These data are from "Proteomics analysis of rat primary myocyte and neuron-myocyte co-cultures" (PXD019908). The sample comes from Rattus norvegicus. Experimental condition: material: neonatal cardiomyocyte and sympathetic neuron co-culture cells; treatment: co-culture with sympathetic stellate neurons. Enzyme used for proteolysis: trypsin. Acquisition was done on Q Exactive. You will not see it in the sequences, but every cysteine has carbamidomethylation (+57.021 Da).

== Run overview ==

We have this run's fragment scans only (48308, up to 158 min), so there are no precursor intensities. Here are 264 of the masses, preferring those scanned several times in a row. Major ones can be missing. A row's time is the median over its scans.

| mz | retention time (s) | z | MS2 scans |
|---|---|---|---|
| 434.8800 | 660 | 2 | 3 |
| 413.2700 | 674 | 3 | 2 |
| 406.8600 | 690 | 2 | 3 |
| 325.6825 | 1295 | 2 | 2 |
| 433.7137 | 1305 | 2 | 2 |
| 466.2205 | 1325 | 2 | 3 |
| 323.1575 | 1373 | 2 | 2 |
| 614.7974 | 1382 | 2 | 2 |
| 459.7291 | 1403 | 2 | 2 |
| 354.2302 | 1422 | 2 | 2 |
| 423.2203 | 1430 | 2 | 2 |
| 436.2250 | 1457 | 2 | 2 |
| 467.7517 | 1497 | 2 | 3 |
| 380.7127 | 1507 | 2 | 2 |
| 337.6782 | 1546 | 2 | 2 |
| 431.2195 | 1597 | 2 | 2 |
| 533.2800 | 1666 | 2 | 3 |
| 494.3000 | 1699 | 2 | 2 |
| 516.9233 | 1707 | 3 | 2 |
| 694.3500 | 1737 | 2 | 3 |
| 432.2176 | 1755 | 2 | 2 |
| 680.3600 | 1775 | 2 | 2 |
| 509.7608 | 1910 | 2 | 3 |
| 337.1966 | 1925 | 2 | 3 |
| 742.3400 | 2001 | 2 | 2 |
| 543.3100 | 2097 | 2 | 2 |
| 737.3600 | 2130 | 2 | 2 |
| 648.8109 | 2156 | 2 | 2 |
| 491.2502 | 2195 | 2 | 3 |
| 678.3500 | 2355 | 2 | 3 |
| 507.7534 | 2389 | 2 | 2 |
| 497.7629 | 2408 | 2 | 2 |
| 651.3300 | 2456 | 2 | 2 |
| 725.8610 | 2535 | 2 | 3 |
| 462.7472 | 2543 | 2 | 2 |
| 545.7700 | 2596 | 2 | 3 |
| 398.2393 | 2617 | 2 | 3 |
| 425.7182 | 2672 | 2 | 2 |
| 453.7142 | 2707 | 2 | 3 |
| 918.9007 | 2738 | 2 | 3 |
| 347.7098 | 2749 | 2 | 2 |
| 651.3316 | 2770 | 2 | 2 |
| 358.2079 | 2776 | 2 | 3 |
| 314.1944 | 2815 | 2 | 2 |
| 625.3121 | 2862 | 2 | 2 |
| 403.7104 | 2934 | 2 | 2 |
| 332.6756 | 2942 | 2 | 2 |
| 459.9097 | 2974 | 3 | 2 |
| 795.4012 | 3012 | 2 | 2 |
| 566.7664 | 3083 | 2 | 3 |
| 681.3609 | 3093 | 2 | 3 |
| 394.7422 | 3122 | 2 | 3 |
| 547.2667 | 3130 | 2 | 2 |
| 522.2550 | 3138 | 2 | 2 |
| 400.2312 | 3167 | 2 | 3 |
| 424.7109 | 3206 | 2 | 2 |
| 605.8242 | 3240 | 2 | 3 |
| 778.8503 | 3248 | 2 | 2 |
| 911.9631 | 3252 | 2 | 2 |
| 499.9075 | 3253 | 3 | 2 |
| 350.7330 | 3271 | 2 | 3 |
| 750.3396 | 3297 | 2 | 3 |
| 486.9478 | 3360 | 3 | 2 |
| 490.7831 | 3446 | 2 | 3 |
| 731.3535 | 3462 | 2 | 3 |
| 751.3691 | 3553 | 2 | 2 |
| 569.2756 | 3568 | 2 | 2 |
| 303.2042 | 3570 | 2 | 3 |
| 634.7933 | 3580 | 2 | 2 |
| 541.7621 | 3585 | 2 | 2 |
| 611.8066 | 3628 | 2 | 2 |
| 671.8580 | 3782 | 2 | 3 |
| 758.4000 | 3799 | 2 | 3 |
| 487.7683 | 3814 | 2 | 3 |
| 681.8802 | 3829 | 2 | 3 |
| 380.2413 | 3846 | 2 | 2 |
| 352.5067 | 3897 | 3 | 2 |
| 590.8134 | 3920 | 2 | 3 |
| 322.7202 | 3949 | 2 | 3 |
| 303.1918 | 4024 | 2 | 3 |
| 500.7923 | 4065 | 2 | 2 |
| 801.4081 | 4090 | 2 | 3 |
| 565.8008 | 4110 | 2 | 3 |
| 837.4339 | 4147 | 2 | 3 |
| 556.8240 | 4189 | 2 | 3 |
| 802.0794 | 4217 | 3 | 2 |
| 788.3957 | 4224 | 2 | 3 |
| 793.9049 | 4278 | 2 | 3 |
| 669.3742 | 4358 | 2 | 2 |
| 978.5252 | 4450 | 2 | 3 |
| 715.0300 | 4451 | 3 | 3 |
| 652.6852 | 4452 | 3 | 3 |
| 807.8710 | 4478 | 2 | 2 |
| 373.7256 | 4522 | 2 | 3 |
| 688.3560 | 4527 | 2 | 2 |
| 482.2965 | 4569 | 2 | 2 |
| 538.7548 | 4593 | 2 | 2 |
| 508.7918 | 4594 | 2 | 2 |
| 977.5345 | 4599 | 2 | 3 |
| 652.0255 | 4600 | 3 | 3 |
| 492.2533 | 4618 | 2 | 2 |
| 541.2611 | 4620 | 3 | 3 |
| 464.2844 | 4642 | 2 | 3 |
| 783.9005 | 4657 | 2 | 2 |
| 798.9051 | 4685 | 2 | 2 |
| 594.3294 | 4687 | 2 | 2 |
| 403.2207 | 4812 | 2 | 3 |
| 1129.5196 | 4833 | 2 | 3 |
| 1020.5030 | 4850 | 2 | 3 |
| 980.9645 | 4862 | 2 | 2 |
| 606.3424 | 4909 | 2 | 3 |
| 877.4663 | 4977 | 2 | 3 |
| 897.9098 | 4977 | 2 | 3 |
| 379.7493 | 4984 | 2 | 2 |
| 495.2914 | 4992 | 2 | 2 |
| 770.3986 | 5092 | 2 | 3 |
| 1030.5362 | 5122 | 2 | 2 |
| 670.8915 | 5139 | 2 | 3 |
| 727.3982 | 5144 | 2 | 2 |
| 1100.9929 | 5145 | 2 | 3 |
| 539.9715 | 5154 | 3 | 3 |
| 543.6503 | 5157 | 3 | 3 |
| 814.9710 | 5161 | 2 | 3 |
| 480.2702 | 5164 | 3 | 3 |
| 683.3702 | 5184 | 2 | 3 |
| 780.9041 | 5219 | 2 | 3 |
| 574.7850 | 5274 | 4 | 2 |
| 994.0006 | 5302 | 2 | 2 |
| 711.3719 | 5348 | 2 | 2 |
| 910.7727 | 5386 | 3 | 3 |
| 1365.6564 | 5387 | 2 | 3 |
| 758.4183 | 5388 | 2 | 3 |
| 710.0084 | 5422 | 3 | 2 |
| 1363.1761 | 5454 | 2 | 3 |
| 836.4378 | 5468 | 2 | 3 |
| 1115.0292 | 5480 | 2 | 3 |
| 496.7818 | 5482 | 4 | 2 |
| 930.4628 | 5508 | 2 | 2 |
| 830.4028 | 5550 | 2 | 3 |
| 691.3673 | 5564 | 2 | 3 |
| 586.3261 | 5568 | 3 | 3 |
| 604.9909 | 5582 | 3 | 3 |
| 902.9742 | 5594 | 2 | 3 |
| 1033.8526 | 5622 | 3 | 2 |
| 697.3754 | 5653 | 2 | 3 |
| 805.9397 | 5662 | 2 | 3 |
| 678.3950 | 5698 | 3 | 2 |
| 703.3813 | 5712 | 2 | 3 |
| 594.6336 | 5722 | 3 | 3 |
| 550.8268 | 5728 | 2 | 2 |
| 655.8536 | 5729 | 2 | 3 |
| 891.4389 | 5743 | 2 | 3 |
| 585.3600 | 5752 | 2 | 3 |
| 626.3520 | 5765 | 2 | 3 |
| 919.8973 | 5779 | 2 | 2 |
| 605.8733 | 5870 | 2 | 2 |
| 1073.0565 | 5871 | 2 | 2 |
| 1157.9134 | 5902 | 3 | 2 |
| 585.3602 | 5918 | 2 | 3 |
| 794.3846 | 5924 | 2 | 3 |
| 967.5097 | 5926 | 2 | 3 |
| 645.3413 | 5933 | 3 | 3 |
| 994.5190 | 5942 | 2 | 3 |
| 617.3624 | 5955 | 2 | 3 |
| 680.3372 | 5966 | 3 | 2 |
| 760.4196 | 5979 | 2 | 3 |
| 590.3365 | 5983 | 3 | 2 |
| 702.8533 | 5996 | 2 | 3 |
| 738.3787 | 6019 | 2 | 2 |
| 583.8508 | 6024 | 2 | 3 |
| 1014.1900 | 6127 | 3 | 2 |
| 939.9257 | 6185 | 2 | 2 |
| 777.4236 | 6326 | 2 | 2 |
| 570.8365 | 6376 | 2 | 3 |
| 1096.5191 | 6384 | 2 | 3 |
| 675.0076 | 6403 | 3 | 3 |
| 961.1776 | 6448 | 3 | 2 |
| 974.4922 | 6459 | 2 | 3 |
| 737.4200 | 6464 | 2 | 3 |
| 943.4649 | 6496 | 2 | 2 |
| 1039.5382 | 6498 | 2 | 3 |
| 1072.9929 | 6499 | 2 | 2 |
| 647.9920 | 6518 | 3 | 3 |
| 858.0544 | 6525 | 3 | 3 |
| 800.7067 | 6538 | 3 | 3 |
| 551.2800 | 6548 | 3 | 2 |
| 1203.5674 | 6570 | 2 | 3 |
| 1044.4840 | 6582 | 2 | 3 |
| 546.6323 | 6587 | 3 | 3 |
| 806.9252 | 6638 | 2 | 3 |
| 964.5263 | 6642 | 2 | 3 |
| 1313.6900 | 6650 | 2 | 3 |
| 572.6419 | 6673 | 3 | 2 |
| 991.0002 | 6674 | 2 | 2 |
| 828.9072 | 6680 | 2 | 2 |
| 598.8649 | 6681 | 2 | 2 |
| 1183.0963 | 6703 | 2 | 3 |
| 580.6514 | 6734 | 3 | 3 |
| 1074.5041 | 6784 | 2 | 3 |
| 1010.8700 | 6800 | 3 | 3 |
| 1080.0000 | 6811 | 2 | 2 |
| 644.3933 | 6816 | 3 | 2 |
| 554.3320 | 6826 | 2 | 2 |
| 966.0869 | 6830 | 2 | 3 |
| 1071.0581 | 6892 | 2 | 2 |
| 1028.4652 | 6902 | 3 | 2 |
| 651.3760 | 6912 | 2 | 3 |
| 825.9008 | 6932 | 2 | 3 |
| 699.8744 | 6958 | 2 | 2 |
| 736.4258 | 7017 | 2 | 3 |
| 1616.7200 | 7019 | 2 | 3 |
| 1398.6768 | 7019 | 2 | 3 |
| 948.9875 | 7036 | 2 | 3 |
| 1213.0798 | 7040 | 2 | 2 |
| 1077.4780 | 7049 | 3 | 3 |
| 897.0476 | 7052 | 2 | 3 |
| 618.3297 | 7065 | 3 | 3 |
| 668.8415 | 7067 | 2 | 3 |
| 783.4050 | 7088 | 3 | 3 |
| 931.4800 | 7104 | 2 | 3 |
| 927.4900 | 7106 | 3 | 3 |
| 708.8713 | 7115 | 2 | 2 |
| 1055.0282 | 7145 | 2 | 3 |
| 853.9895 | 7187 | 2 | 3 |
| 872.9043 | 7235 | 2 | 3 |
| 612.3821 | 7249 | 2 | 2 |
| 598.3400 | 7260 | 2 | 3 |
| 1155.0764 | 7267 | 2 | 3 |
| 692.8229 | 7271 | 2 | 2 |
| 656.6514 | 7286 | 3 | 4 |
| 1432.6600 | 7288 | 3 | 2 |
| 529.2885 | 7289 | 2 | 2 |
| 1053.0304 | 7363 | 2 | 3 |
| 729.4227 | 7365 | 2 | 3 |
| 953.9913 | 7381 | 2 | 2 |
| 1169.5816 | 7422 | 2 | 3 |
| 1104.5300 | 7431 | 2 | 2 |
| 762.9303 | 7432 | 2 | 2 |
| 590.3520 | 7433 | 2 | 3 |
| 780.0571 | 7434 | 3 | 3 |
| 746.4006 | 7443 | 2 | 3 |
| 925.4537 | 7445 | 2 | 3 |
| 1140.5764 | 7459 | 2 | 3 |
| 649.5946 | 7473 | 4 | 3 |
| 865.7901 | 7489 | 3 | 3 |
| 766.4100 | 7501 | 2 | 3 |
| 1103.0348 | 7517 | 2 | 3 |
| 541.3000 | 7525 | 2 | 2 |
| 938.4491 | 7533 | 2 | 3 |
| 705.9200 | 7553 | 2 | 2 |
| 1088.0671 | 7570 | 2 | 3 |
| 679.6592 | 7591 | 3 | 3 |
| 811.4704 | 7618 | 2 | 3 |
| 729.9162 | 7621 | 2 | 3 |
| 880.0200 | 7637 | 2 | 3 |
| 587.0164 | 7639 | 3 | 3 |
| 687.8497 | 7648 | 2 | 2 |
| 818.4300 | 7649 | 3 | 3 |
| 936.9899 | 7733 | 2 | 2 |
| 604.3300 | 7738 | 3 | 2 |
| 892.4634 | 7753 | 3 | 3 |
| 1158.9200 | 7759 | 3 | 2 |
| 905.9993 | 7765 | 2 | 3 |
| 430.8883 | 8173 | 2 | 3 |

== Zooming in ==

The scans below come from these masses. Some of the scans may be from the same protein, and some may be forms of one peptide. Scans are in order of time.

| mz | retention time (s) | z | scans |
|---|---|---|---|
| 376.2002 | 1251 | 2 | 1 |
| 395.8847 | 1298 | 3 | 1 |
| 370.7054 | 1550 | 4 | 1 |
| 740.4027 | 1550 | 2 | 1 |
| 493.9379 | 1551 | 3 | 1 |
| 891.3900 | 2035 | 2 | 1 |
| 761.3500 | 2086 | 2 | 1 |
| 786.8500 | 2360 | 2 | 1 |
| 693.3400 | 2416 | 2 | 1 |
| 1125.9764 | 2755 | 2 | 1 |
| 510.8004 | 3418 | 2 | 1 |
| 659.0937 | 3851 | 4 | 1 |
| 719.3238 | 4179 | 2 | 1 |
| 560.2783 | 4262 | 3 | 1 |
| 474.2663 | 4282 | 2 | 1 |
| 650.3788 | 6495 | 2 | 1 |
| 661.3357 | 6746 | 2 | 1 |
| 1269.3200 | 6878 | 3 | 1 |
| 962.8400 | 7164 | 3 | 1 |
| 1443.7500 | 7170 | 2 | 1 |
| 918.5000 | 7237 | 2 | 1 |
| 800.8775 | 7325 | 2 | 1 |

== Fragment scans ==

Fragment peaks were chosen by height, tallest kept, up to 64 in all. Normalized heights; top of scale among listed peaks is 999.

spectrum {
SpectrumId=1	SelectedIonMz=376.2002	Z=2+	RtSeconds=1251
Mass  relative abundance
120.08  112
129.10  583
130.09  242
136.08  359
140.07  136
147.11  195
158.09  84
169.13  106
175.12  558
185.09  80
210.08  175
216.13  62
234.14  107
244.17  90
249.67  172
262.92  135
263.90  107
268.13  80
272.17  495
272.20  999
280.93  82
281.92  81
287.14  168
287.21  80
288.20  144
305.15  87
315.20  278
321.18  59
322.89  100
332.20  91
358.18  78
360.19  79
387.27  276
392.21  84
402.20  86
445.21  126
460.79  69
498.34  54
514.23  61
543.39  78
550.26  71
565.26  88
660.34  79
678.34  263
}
Likeliest peptide: SSKGGTSK
Conf.: 50%
Peaks accounted for: 129.10 y1-H2O | 130.09 y1-NH3 | 147.11 y1 | 216.13 y2-H2O | 234.14 y2 | 332.20 a4 | 360.19 b4 | 392.21 y4

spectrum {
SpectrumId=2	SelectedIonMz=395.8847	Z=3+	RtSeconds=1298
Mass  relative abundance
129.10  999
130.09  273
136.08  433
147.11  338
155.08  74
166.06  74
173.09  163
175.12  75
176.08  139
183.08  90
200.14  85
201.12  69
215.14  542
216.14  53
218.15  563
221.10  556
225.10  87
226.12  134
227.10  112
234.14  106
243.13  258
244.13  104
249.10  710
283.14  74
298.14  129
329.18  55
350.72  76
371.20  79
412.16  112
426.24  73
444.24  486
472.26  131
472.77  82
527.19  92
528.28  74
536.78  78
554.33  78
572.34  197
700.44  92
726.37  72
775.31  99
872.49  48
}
Likeliest peptide: LEAGDKKPEAK
Conf.: 90%
Peaks accounted for: 129.10 y1-H2O | 130.09 y1-NH3 | 147.11 y1 | 200.14 y2-H2O | 201.12 y2-NH3 | 215.14 a2 | 218.15 y2 | 227.10 PE internal | 243.13 b2 | 244.13 DK internal | 298.14 PEA internal | 329.18 y3-H2O | 350.72 y6++ | 426.24 y4-H2O | 444.24 y4 | 472.26 y9++ | 536.78 y10++ | 554.33 y5-H2O | 572.34 y5 | 700.44 y6 | 872.49 y8

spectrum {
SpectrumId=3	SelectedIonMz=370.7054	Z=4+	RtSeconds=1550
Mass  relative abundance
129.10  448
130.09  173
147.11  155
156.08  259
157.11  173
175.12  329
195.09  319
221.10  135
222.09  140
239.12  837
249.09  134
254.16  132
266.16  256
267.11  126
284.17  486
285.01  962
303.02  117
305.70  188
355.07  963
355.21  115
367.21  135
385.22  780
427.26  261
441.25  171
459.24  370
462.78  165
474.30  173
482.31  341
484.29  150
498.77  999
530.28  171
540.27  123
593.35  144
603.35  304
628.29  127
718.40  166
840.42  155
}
Likeliest peptide: RPTVRPSSDVTHK
Conf.: 99%
Peaks accounted for: 129.10 y1-H2O | 130.09 y1-NH3 | 147.11 y1 | 254.16 b2 | 266.16 y2-H2O | 284.17 y2 | 305.70 b5++ | 355.21 b3 | 367.21 y3-H2O | 385.22 y3 | 441.25 b8++ | 484.29 y4 | 498.77 b9++ | 593.35 b5-NH3

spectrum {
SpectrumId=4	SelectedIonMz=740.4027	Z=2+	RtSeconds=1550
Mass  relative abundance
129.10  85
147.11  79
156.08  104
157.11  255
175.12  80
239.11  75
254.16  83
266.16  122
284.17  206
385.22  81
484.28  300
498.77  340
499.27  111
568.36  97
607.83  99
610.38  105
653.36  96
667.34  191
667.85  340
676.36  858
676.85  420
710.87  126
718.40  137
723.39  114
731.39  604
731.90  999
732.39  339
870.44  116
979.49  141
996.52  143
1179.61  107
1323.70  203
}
The same neutral mass as scan 3, at another charge and at about the same time. Recurring here: that scan's b2, b9++, y1, y2, y3 and y4.
Likeliest peptide: RPTVRPSSDVTHK
Conf.: 99%
Peaks accounted for: 129.10 y1-H2O | 147.11 y1 | 239.11 TH internal | 254.16 b2 | 266.16 y2-H2O | 284.17 y2 | 385.22 y3 | 484.28 y4 | 498.77 b9++ | 610.38 b5 | 653.36 y12-H2O++ | 667.34 b12++ | 731.39 prec-H2O++ | 731.90 prec-NH3++ | 870.44 y8 | 979.49 b9-NH3 | 996.52 b9 | 1179.61 b11-NH3 | 1323.70 y12

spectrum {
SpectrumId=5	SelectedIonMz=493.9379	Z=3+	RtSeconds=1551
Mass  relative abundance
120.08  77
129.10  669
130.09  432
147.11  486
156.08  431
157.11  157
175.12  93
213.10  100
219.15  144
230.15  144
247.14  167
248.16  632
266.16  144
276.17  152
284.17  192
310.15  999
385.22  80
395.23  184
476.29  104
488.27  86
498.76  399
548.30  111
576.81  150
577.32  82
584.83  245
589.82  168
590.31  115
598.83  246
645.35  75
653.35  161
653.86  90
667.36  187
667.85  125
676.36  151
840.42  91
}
The same neutral mass as scan 3, at another charge and at about the same time. The peaks in common include scan 3's b9++, y1, y2 and y3.
Likeliest peptide: RPTVRPSSDVTHK
Conf.: 90%
Peaks accounted for: 129.10 y1-H2O | 130.09 y1-NH3 | 147.11 y1 | 266.16 y2-H2O | 284.17 y2 | 385.22 y3 | 488.27 prec-NH3+++ | 498.76 b9++ | 548.30 b10++ | 589.82 b11-H2O++ | 590.31 b11-NH3++ | 598.83 b11++ | 653.35 y12-H2O++ | 667.36 b12++

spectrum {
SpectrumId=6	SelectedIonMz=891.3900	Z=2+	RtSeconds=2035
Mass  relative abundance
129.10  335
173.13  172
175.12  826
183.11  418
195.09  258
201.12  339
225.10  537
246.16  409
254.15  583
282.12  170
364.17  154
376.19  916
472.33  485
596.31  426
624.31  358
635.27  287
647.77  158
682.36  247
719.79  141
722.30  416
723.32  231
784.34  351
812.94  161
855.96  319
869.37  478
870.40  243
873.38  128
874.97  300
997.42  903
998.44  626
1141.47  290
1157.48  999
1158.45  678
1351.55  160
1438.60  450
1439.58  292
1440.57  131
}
Likeliest peptide: VTAASGHCGAFSGSDSNR isolated at M+1
Conf.: 99%
Peaks accounted for: 173.13 a2 | 175.12 y1 | 183.11 b2-H2O | 195.09 GH internal | 201.12 b2 | 254.15 b3-H2O | 282.12 SGH internal | 376.19 y3 | 596.31 a7 | 624.31 b7 | 635.27 y6 | 647.77 y12++ | 719.79 y14++ | 722.30 y7 | 784.34 b8 | 869.37 y8 | 997.42 y10 | 1157.48 y11 | 1351.55 y13 | 1438.60 y14

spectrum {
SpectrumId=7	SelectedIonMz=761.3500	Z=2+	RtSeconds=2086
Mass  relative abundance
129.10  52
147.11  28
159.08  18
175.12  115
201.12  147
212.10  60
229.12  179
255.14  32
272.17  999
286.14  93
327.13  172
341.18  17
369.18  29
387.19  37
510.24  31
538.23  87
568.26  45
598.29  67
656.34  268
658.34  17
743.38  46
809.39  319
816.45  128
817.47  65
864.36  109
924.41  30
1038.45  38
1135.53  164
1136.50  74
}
Likeliest peptide: VEGTPNDPNPNDPR
Conf.: 99%
Peaks accounted for: 159.08 GT internal | 175.12 y1 | 201.12 a2 | 212.10 PN internal | 229.12 b2 | 255.14 y2-NH3 | 272.17 y2 | 286.14 b3 | 327.13 PND internal | 369.18 b4-H2O | 387.19 b4 | 538.23 PNDPN internal | 568.26 y10++ | 598.29 b6 | 809.39 y7 | 924.41 b9 | 1038.45 y9 | 1135.53 y10

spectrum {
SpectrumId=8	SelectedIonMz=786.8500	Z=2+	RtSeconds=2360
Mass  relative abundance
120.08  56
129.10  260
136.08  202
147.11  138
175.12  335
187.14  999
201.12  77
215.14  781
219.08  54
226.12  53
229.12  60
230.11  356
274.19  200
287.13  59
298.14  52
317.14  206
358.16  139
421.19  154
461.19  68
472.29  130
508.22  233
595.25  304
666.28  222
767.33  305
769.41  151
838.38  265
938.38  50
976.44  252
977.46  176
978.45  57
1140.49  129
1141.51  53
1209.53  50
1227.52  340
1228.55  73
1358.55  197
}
Likeliest peptide: TLMSSSQATASSCNK
Conf.: 99%
Peaks accounted for: 129.10 y1-H2O | 147.11 y1 | 187.14 a2 | 215.14 b2 | 219.08 MS internal | 287.13 SQA internal | 421.19 y3 | 508.22 y4 | 595.25 y5 | 666.28 y6 | 767.33 y7 | 838.38 y8 | 978.45 b10 | 1140.49 y11 | 1209.53 y12-H2O | 1227.52 y12 | 1358.55 y13

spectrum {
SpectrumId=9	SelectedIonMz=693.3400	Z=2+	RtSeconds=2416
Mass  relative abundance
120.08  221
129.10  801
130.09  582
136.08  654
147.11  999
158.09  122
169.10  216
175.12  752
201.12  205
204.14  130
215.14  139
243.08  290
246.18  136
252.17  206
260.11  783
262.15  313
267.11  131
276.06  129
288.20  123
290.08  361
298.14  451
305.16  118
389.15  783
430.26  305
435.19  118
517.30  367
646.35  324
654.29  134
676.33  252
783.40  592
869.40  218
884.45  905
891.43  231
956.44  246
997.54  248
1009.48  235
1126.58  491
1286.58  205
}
Likeliest peptide: VCEITHESPSVK
Conf.: 99%
Peaks accounted for: 129.10 y1-H2O | 130.09 y1-NH3 | 147.11 y1 | 215.14 IT internal | 246.18 y2 | 260.11 b2 | 267.11 HE internal | 290.08 CE internal | 389.15 b3 | 430.26 y4 | 435.19 b7++ | 517.30 y5 | 646.35 y6 | 783.40 y7 | 869.40 b7 | 884.45 y8 | 997.54 y9 | 1126.58 y10 | 1286.58 y11

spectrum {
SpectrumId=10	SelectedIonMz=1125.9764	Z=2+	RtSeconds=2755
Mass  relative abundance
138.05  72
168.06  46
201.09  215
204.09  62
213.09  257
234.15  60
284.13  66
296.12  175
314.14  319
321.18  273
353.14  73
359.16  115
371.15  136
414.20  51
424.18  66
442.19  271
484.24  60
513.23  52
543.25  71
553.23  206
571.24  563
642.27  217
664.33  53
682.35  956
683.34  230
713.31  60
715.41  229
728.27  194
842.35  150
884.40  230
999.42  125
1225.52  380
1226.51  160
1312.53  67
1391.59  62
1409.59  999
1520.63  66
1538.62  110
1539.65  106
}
Likeliest peptide: EAAPDTGAEPSPEDSDPTYSSK
Conf.: 99%
Peaks accounted for: 201.09 b2 | 213.09 PD internal | 234.15 y2 | 284.13 APD internal | 296.12 PDT-H2O internal | 314.14 PDT internal | 321.18 y3 | 359.16 TGAE internal | 371.15 PDTG internal | 442.19 PDTGA internal | 484.24 y4 | 642.27 b7 | 664.33 y6-H2O | 682.35 y6 | 713.31 b8 | 842.35 b9 | 884.40 y8 | 999.42 y9 | 1225.52 y11 | 1312.53 y12 | 1391.59 y13-H2O | 1409.59 y13 | 1520.63 y14-H2O | 1538.62 y14

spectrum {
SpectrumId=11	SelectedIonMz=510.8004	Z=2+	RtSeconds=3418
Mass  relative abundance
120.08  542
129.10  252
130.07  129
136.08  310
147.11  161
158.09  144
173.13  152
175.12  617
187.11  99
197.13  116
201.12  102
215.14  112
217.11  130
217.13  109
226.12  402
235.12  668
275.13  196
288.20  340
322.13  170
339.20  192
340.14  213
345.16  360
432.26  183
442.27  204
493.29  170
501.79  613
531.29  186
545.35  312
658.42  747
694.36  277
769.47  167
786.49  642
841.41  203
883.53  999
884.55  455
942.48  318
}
Likeliest peptide: HPQLLSGIR
Conf.: 99%
Peaks accounted for: 158.09 y1-NH3 | 173.13 LS-CO internal | 175.12 y1 | 201.12 LS internal | 217.11 b2-H2O | 226.12 PQ internal | 235.12 b2 | 288.20 y2 | 339.20 PQL internal | 345.16 b3-H2O | 432.26 y4 | 442.27 y8++ | 501.79 prec-H2O++ | 545.35 y5 | 658.42 y6 | 769.47 y7-NH3 | 786.49 y7 | 883.53 y8

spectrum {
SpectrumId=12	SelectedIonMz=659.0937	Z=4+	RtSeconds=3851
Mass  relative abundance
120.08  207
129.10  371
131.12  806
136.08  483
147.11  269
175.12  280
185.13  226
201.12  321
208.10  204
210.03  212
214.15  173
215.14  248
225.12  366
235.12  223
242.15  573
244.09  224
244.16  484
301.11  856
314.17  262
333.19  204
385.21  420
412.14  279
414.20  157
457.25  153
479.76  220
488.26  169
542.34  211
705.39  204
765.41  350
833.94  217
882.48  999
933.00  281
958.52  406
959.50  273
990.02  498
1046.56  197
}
Likeliest peptide: LQGDQINTPHNVLVEYQQRPQR
Conf.: 90%
Peaks accounted for: 136.08 immonium Y | 175.12 y1 | 214.15 a2 | 225.12 b2-NH3 | 242.15 b2 | 301.11 QGD internal | 414.20 b4 | 488.26 y7++ | 765.41 b14++ | 833.94 y13++ | 882.48 y14++ | 933.00 y15++ | 990.02 y16++ | 1046.56 y17++

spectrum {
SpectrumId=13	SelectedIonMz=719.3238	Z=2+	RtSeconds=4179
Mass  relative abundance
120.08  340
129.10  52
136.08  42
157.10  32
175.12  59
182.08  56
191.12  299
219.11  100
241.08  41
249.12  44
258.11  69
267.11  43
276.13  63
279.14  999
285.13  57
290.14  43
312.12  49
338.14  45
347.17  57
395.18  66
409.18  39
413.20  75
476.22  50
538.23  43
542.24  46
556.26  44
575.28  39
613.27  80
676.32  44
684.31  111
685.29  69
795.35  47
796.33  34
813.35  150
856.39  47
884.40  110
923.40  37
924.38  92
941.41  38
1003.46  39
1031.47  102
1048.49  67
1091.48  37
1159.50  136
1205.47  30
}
Likeliest peptide: AFQEAAEHFQPY
Conf.: 99%
Peaks accounted for: 120.08 immonium F | 136.08 immonium Y | 182.08 y1 | 191.12 a2 | 219.11 b2 | 258.11 QE internal | 267.11 EH internal | 276.13 FQ internal | 279.14 y2 | 285.13 HF internal | 338.14 AEH internal | 347.17 b3 | 409.18 AAEH internal | 413.20 HFQ internal | 476.22 b4 | 542.24 EHFQ internal | 856.39 a8 | 884.40 b8 | 1003.46 a9 | 1031.47 b9 | 1091.48 y9 | 1159.50 b10

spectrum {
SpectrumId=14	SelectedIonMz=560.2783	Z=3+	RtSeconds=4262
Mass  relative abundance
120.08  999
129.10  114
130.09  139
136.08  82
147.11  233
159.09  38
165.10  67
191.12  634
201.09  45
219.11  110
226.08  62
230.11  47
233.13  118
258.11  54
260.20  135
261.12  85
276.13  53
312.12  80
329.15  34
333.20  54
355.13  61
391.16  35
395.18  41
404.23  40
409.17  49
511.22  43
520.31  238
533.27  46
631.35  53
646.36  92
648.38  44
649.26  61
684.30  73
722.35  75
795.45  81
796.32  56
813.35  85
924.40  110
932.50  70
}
Likeliest peptide: AFQEAAEHFQPYIK
Conf.: 99%
Peaks accounted for: 120.08 immonium F | 129.10 y1-H2O | 130.09 y1-NH3 | 136.08 immonium Y | 147.11 y1 | 191.12 a2 | 201.09 EA internal | 219.11 b2 | 230.11 QE-CO internal | 233.13 PY-CO internal | 258.11 QE internal | 260.20 y2 | 261.12 PY internal | 276.13 FQ internal | 329.15 QEA internal | 520.31 y4 | 631.35 y5-NH3 | 648.38 y5 | 722.35 y12-NH3++ | 795.45 y6 | 932.50 y7

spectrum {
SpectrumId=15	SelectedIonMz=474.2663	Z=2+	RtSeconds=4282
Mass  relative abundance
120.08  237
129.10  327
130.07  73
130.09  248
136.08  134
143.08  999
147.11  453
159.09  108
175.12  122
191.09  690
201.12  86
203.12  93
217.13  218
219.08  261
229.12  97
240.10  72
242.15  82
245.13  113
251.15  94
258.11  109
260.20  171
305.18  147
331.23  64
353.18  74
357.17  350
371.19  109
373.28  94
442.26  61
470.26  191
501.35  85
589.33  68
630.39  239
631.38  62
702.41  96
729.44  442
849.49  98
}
Likeliest peptide: SMVEQLIK
Conf.: 99%
Peaks accounted for: 129.10 y1-H2O | 130.09 y1-NH3 | 147.11 y1 | 191.09 a2 | 219.08 b2 | 260.20 y2 | 371.19 EQL internal | 373.28 y3 | 470.26 VEQL internal | 501.35 y4 | 630.39 y5 | 729.44 y6

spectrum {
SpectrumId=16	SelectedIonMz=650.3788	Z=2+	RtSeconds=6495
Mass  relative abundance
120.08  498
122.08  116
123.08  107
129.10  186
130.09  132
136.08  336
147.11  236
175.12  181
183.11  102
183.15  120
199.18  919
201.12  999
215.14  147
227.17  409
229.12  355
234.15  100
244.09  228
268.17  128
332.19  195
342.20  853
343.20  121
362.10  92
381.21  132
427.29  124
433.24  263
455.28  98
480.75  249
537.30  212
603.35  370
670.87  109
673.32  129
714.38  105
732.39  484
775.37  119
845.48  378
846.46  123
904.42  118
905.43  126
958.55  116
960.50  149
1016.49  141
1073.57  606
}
Likeliest peptide: LLDLLEGLTGQK
Conf.: 99%
Peaks accounted for: 129.10 y1-H2O | 130.09 y1-NH3 | 147.11 y1 | 199.18 a2 | 201.12 LD-CO internal | 215.14 LT internal | 227.17 b2 | 229.12 LD internal | 332.19 y3 | 342.20 b3 | 427.29 a4 | 433.24 y4 | 455.28 b4 | 537.30 y10++ | 603.35 y6 | 714.38 y7-H2O | 732.39 y7 | 845.48 y8 | 958.55 y9 | 1073.57 y10

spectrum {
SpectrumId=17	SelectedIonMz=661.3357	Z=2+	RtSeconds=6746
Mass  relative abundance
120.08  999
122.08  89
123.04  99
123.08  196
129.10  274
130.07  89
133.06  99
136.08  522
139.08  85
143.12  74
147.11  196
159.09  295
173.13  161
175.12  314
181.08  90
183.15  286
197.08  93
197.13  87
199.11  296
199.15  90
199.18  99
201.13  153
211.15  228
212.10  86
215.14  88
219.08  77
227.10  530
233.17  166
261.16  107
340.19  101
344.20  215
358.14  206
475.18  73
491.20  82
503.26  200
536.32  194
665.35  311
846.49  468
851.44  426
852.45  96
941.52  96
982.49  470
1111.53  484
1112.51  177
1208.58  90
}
Likeliest peptide: LPEMWETLFR
Conf.: 99%
Peaks accounted for: 120.08 immonium F | 159.09 immonium W | 175.12 y1 | 183.15 a2 | 197.13 TL-H2O internal | 199.11 PE-CO internal | 211.15 b2 | 215.14 TL internal | 227.10 PE internal | 233.17 LF-CO internal | 261.16 LF internal | 340.19 b3 | 358.14 PEM internal | 536.32 y4 | 665.35 y5 | 851.44 y6 | 982.49 y7 | 1111.53 y8 | 1208.58 y9

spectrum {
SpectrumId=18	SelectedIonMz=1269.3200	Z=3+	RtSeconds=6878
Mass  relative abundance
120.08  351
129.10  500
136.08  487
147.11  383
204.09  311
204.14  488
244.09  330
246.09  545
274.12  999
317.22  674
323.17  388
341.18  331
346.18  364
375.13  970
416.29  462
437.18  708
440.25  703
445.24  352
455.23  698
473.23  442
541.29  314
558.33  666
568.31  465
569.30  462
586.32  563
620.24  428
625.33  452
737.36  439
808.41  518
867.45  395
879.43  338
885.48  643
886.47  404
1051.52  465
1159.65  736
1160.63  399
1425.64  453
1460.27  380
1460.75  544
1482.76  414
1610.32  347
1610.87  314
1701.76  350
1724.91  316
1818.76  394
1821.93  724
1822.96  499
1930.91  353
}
Likeliest peptide: IGTSGGIGLEPGSVVITQQAVDECFKPEFEQ[Deamidated]IVLGK isolated at M+2
Conf.: 25%
Runners-up: IGTSGGIGLEPGSVVITQ[Deamidated]QAVDECFKPEFEQIVLGK isolated at M+2 (prob. 10%); IGTSGGIGLEPGSVVITQQ[Deamidated]AVDECFKPEFEQIVLGK isolated at M+2 (prob. 10%); IGTSGGIGLEPGSVVITQQAVDECFKPEFEQIVLGK isolated at M+3 (prob. 10%)
Either deamidation, or the instrument picked a heavier isotope.
Peaks accounted for (first sequence): 120.08 immonium F | 129.10 y1-H2O | 147.11 y1 | 204.14 y2 | 317.22 y3 | 341.18 b4-H2O | 416.29 y4 | 445.24 a6 | 455.23 b6-H2O | 473.23 b6 | 568.31 b7-H2O | 586.32 b7 | 625.33 b8-H2O | 867.45 b10-H2O | 885.48 b10 | 1160.63 y10 | 1460.27 y26++

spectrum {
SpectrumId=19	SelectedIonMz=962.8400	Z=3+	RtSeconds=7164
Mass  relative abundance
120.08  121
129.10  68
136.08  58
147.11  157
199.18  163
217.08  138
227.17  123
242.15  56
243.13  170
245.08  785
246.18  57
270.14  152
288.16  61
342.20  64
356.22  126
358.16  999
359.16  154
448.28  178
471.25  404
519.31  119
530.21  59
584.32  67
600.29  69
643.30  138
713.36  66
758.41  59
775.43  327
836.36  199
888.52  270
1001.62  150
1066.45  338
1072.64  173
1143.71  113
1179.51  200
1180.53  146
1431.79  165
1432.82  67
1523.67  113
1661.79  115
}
Likeliest peptide: DELILEGNETELVSNSAALIQQATTVK
Conf.: 90%
Peaks accounted for: 129.10 y1-H2O | 147.11 y1 | 199.18 LI-CO internal | 217.08 a2 | 227.17 LI internal | 242.15 IQ internal | 243.13 EL internal | 245.08 b2 | 246.18 y2 | 342.20 ELV internal | 358.16 b3 | 448.28 y4 | 471.25 b4 | 519.31 y5 | 584.32 b5 | 713.36 b6 | 758.41 y7-NH3 | 775.43 y7 | 888.52 y8 | 1001.62 y9 | 1072.64 y10 | 1431.79 y14

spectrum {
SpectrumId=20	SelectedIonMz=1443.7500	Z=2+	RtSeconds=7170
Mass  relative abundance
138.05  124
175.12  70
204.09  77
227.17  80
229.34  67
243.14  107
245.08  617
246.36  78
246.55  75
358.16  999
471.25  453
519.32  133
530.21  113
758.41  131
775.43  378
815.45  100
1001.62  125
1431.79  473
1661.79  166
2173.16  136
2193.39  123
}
Same neutral mass as scan 19, in a different charge state and at about the same time. Recurring here: scan 19's b2, b3, b4, y5, y7, y9 and y14.
Likeliest peptide: DELILEGNETELVSNSAALIQQATTVK
Conf.: 90%
Peaks accounted for: 227.17 LI internal | 243.14 EL internal | 245.08 b2 | 358.16 b3 | 471.25 b4 | 519.32 y5 | 758.41 y7-NH3 | 775.43 y7 | 1001.62 y9 | 1431.79 y14

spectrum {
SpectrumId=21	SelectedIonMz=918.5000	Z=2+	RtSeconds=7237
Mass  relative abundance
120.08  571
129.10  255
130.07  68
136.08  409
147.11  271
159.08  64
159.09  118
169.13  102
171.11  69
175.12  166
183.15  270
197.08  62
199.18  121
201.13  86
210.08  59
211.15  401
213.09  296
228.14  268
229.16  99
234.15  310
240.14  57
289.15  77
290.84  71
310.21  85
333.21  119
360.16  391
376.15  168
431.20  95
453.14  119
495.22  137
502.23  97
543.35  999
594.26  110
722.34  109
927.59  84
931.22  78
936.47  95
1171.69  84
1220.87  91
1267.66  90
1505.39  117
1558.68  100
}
Likeliest peptide: YPDFAAGWALSIPLVSK isolated at M+1
Conf.: 80%
Peaks accounted for: 120.08 immonium F | 129.10 y1-H2O | 136.08 immonium Y | 147.11 y1 | 159.09 immonium W | 183.15 IP-CO internal | 201.13 LS internal | 211.15 IP internal | 213.09 PD internal | 234.15 y2 | 310.21 PLV internal | 333.21 y3 | 360.16 PDF internal | 376.15 b3 | 502.23 PDFAA internal | 543.35 y5 | 594.26 b5 | 927.59 y9

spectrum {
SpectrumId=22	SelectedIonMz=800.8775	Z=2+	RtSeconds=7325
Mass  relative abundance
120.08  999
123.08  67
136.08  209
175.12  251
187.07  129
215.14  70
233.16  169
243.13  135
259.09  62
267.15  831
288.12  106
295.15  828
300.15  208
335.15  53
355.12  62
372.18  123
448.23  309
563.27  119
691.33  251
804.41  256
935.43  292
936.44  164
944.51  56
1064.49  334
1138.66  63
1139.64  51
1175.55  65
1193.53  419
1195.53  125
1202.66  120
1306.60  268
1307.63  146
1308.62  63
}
Likeliest peptide: FFIEEMIQDLCR
Conf.: 99%
Peaks accounted for: 120.08 immonium F | 175.12 y1 | 215.14 IE-CO internal | 243.13 IE internal | 259.09 EE internal | 267.15 a2 | 295.15 b2 | 335.15 y2 | 448.23 y3 | 563.27 y4 | 691.33 y5 | 804.41 y6 | 935.43 y7 | 1064.49 y8 | 1193.53 y9 | 1306.60 y10

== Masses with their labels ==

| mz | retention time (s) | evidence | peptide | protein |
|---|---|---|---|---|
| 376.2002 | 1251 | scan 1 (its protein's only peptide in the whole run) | SSKGGTSK (uncertain) | Mepe, if the peptide is right (rests on one peptide) |
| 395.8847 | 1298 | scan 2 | LEAGDKKPEAK | Ndufs3 |
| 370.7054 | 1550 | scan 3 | RPTVRPSSDVTHK | Ndufs3 |
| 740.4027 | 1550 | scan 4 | RPTVRPSSDVTHK | Ndufs3 |
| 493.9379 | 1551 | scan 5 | RPTVRPSSDVTHK | Ndufs3 |
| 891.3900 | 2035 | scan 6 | VTAASGHCGAFSGSDSNR isolated at M+1 | Fam120a |
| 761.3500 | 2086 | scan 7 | VEGTPNDPNPNDPR | Gmppa |
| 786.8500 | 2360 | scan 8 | TLMSSSQATASSCNK | Ecpas |
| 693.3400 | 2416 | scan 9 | VCEITHESPSVK | Oxnad1 |
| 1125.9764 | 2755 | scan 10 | EAAPDTGAEPSPEDSDPTYSSK | Ccar2 |
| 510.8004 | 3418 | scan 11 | HPQLLSGIR | Ahcy |
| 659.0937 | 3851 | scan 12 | LQGDQINTPHNVLVEYQQRPQR | Upp1 |
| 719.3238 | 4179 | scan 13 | AFQEAAEHFQPY | Casq2 |
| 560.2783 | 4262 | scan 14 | AFQEAAEHFQPYIK | Casq2 |
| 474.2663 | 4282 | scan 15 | SMVEQLIK | Ecpas |
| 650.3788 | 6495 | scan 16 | LLDLLEGLTGQK | Dmd |
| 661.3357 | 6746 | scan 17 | LPEMWETLFR | Ecpas |
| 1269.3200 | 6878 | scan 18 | IGTSGGIGLEPGSVVITQQAVDECFKPEFEQ[Deamidated]IVLGK isolated at M+2 (only a guess) | Upp1, if the peptide is right |
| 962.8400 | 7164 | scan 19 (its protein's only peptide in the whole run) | DELILEGNETELVSNSAALIQQATTVK | Rpl9-ps20 (rests on one peptide) |
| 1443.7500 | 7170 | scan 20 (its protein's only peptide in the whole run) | DELILEGNETELVSNSAALIQQATTVK | Rpl9-ps20 (rests on one peptide) |
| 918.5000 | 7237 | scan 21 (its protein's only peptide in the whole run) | YPDFAAGWALSIPLVSK isolated at M+1 (uncertain) | B3glct, if the peptide is right (rests on one peptide) |
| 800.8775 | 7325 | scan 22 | FFIEEMIQDLCR | Gale |

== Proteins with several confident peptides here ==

- Scans 2, 3, 4 and 5: 2 peptides of NADH dehydrogenase [ubiquinone] iron-sulfur protein 3, mitochondrial (Ndufs3, D3ZG43). These scans cover residues 125-137 and 335-345 of its 345 residues.
- Scans 8, 15 and 17: 3 peptides of Ecm29 proteasome adaptor and scaffold (Ecpas, A0A8I6A123). These scans cover residues 671-685, 770-777 and 1241-1250 of its 1884 residues.
- Scans 13 and 14: 2 peptides of Calsequestrin-2 (Casq2, P51868). These scans cover residues 181-194 of its 413 residues.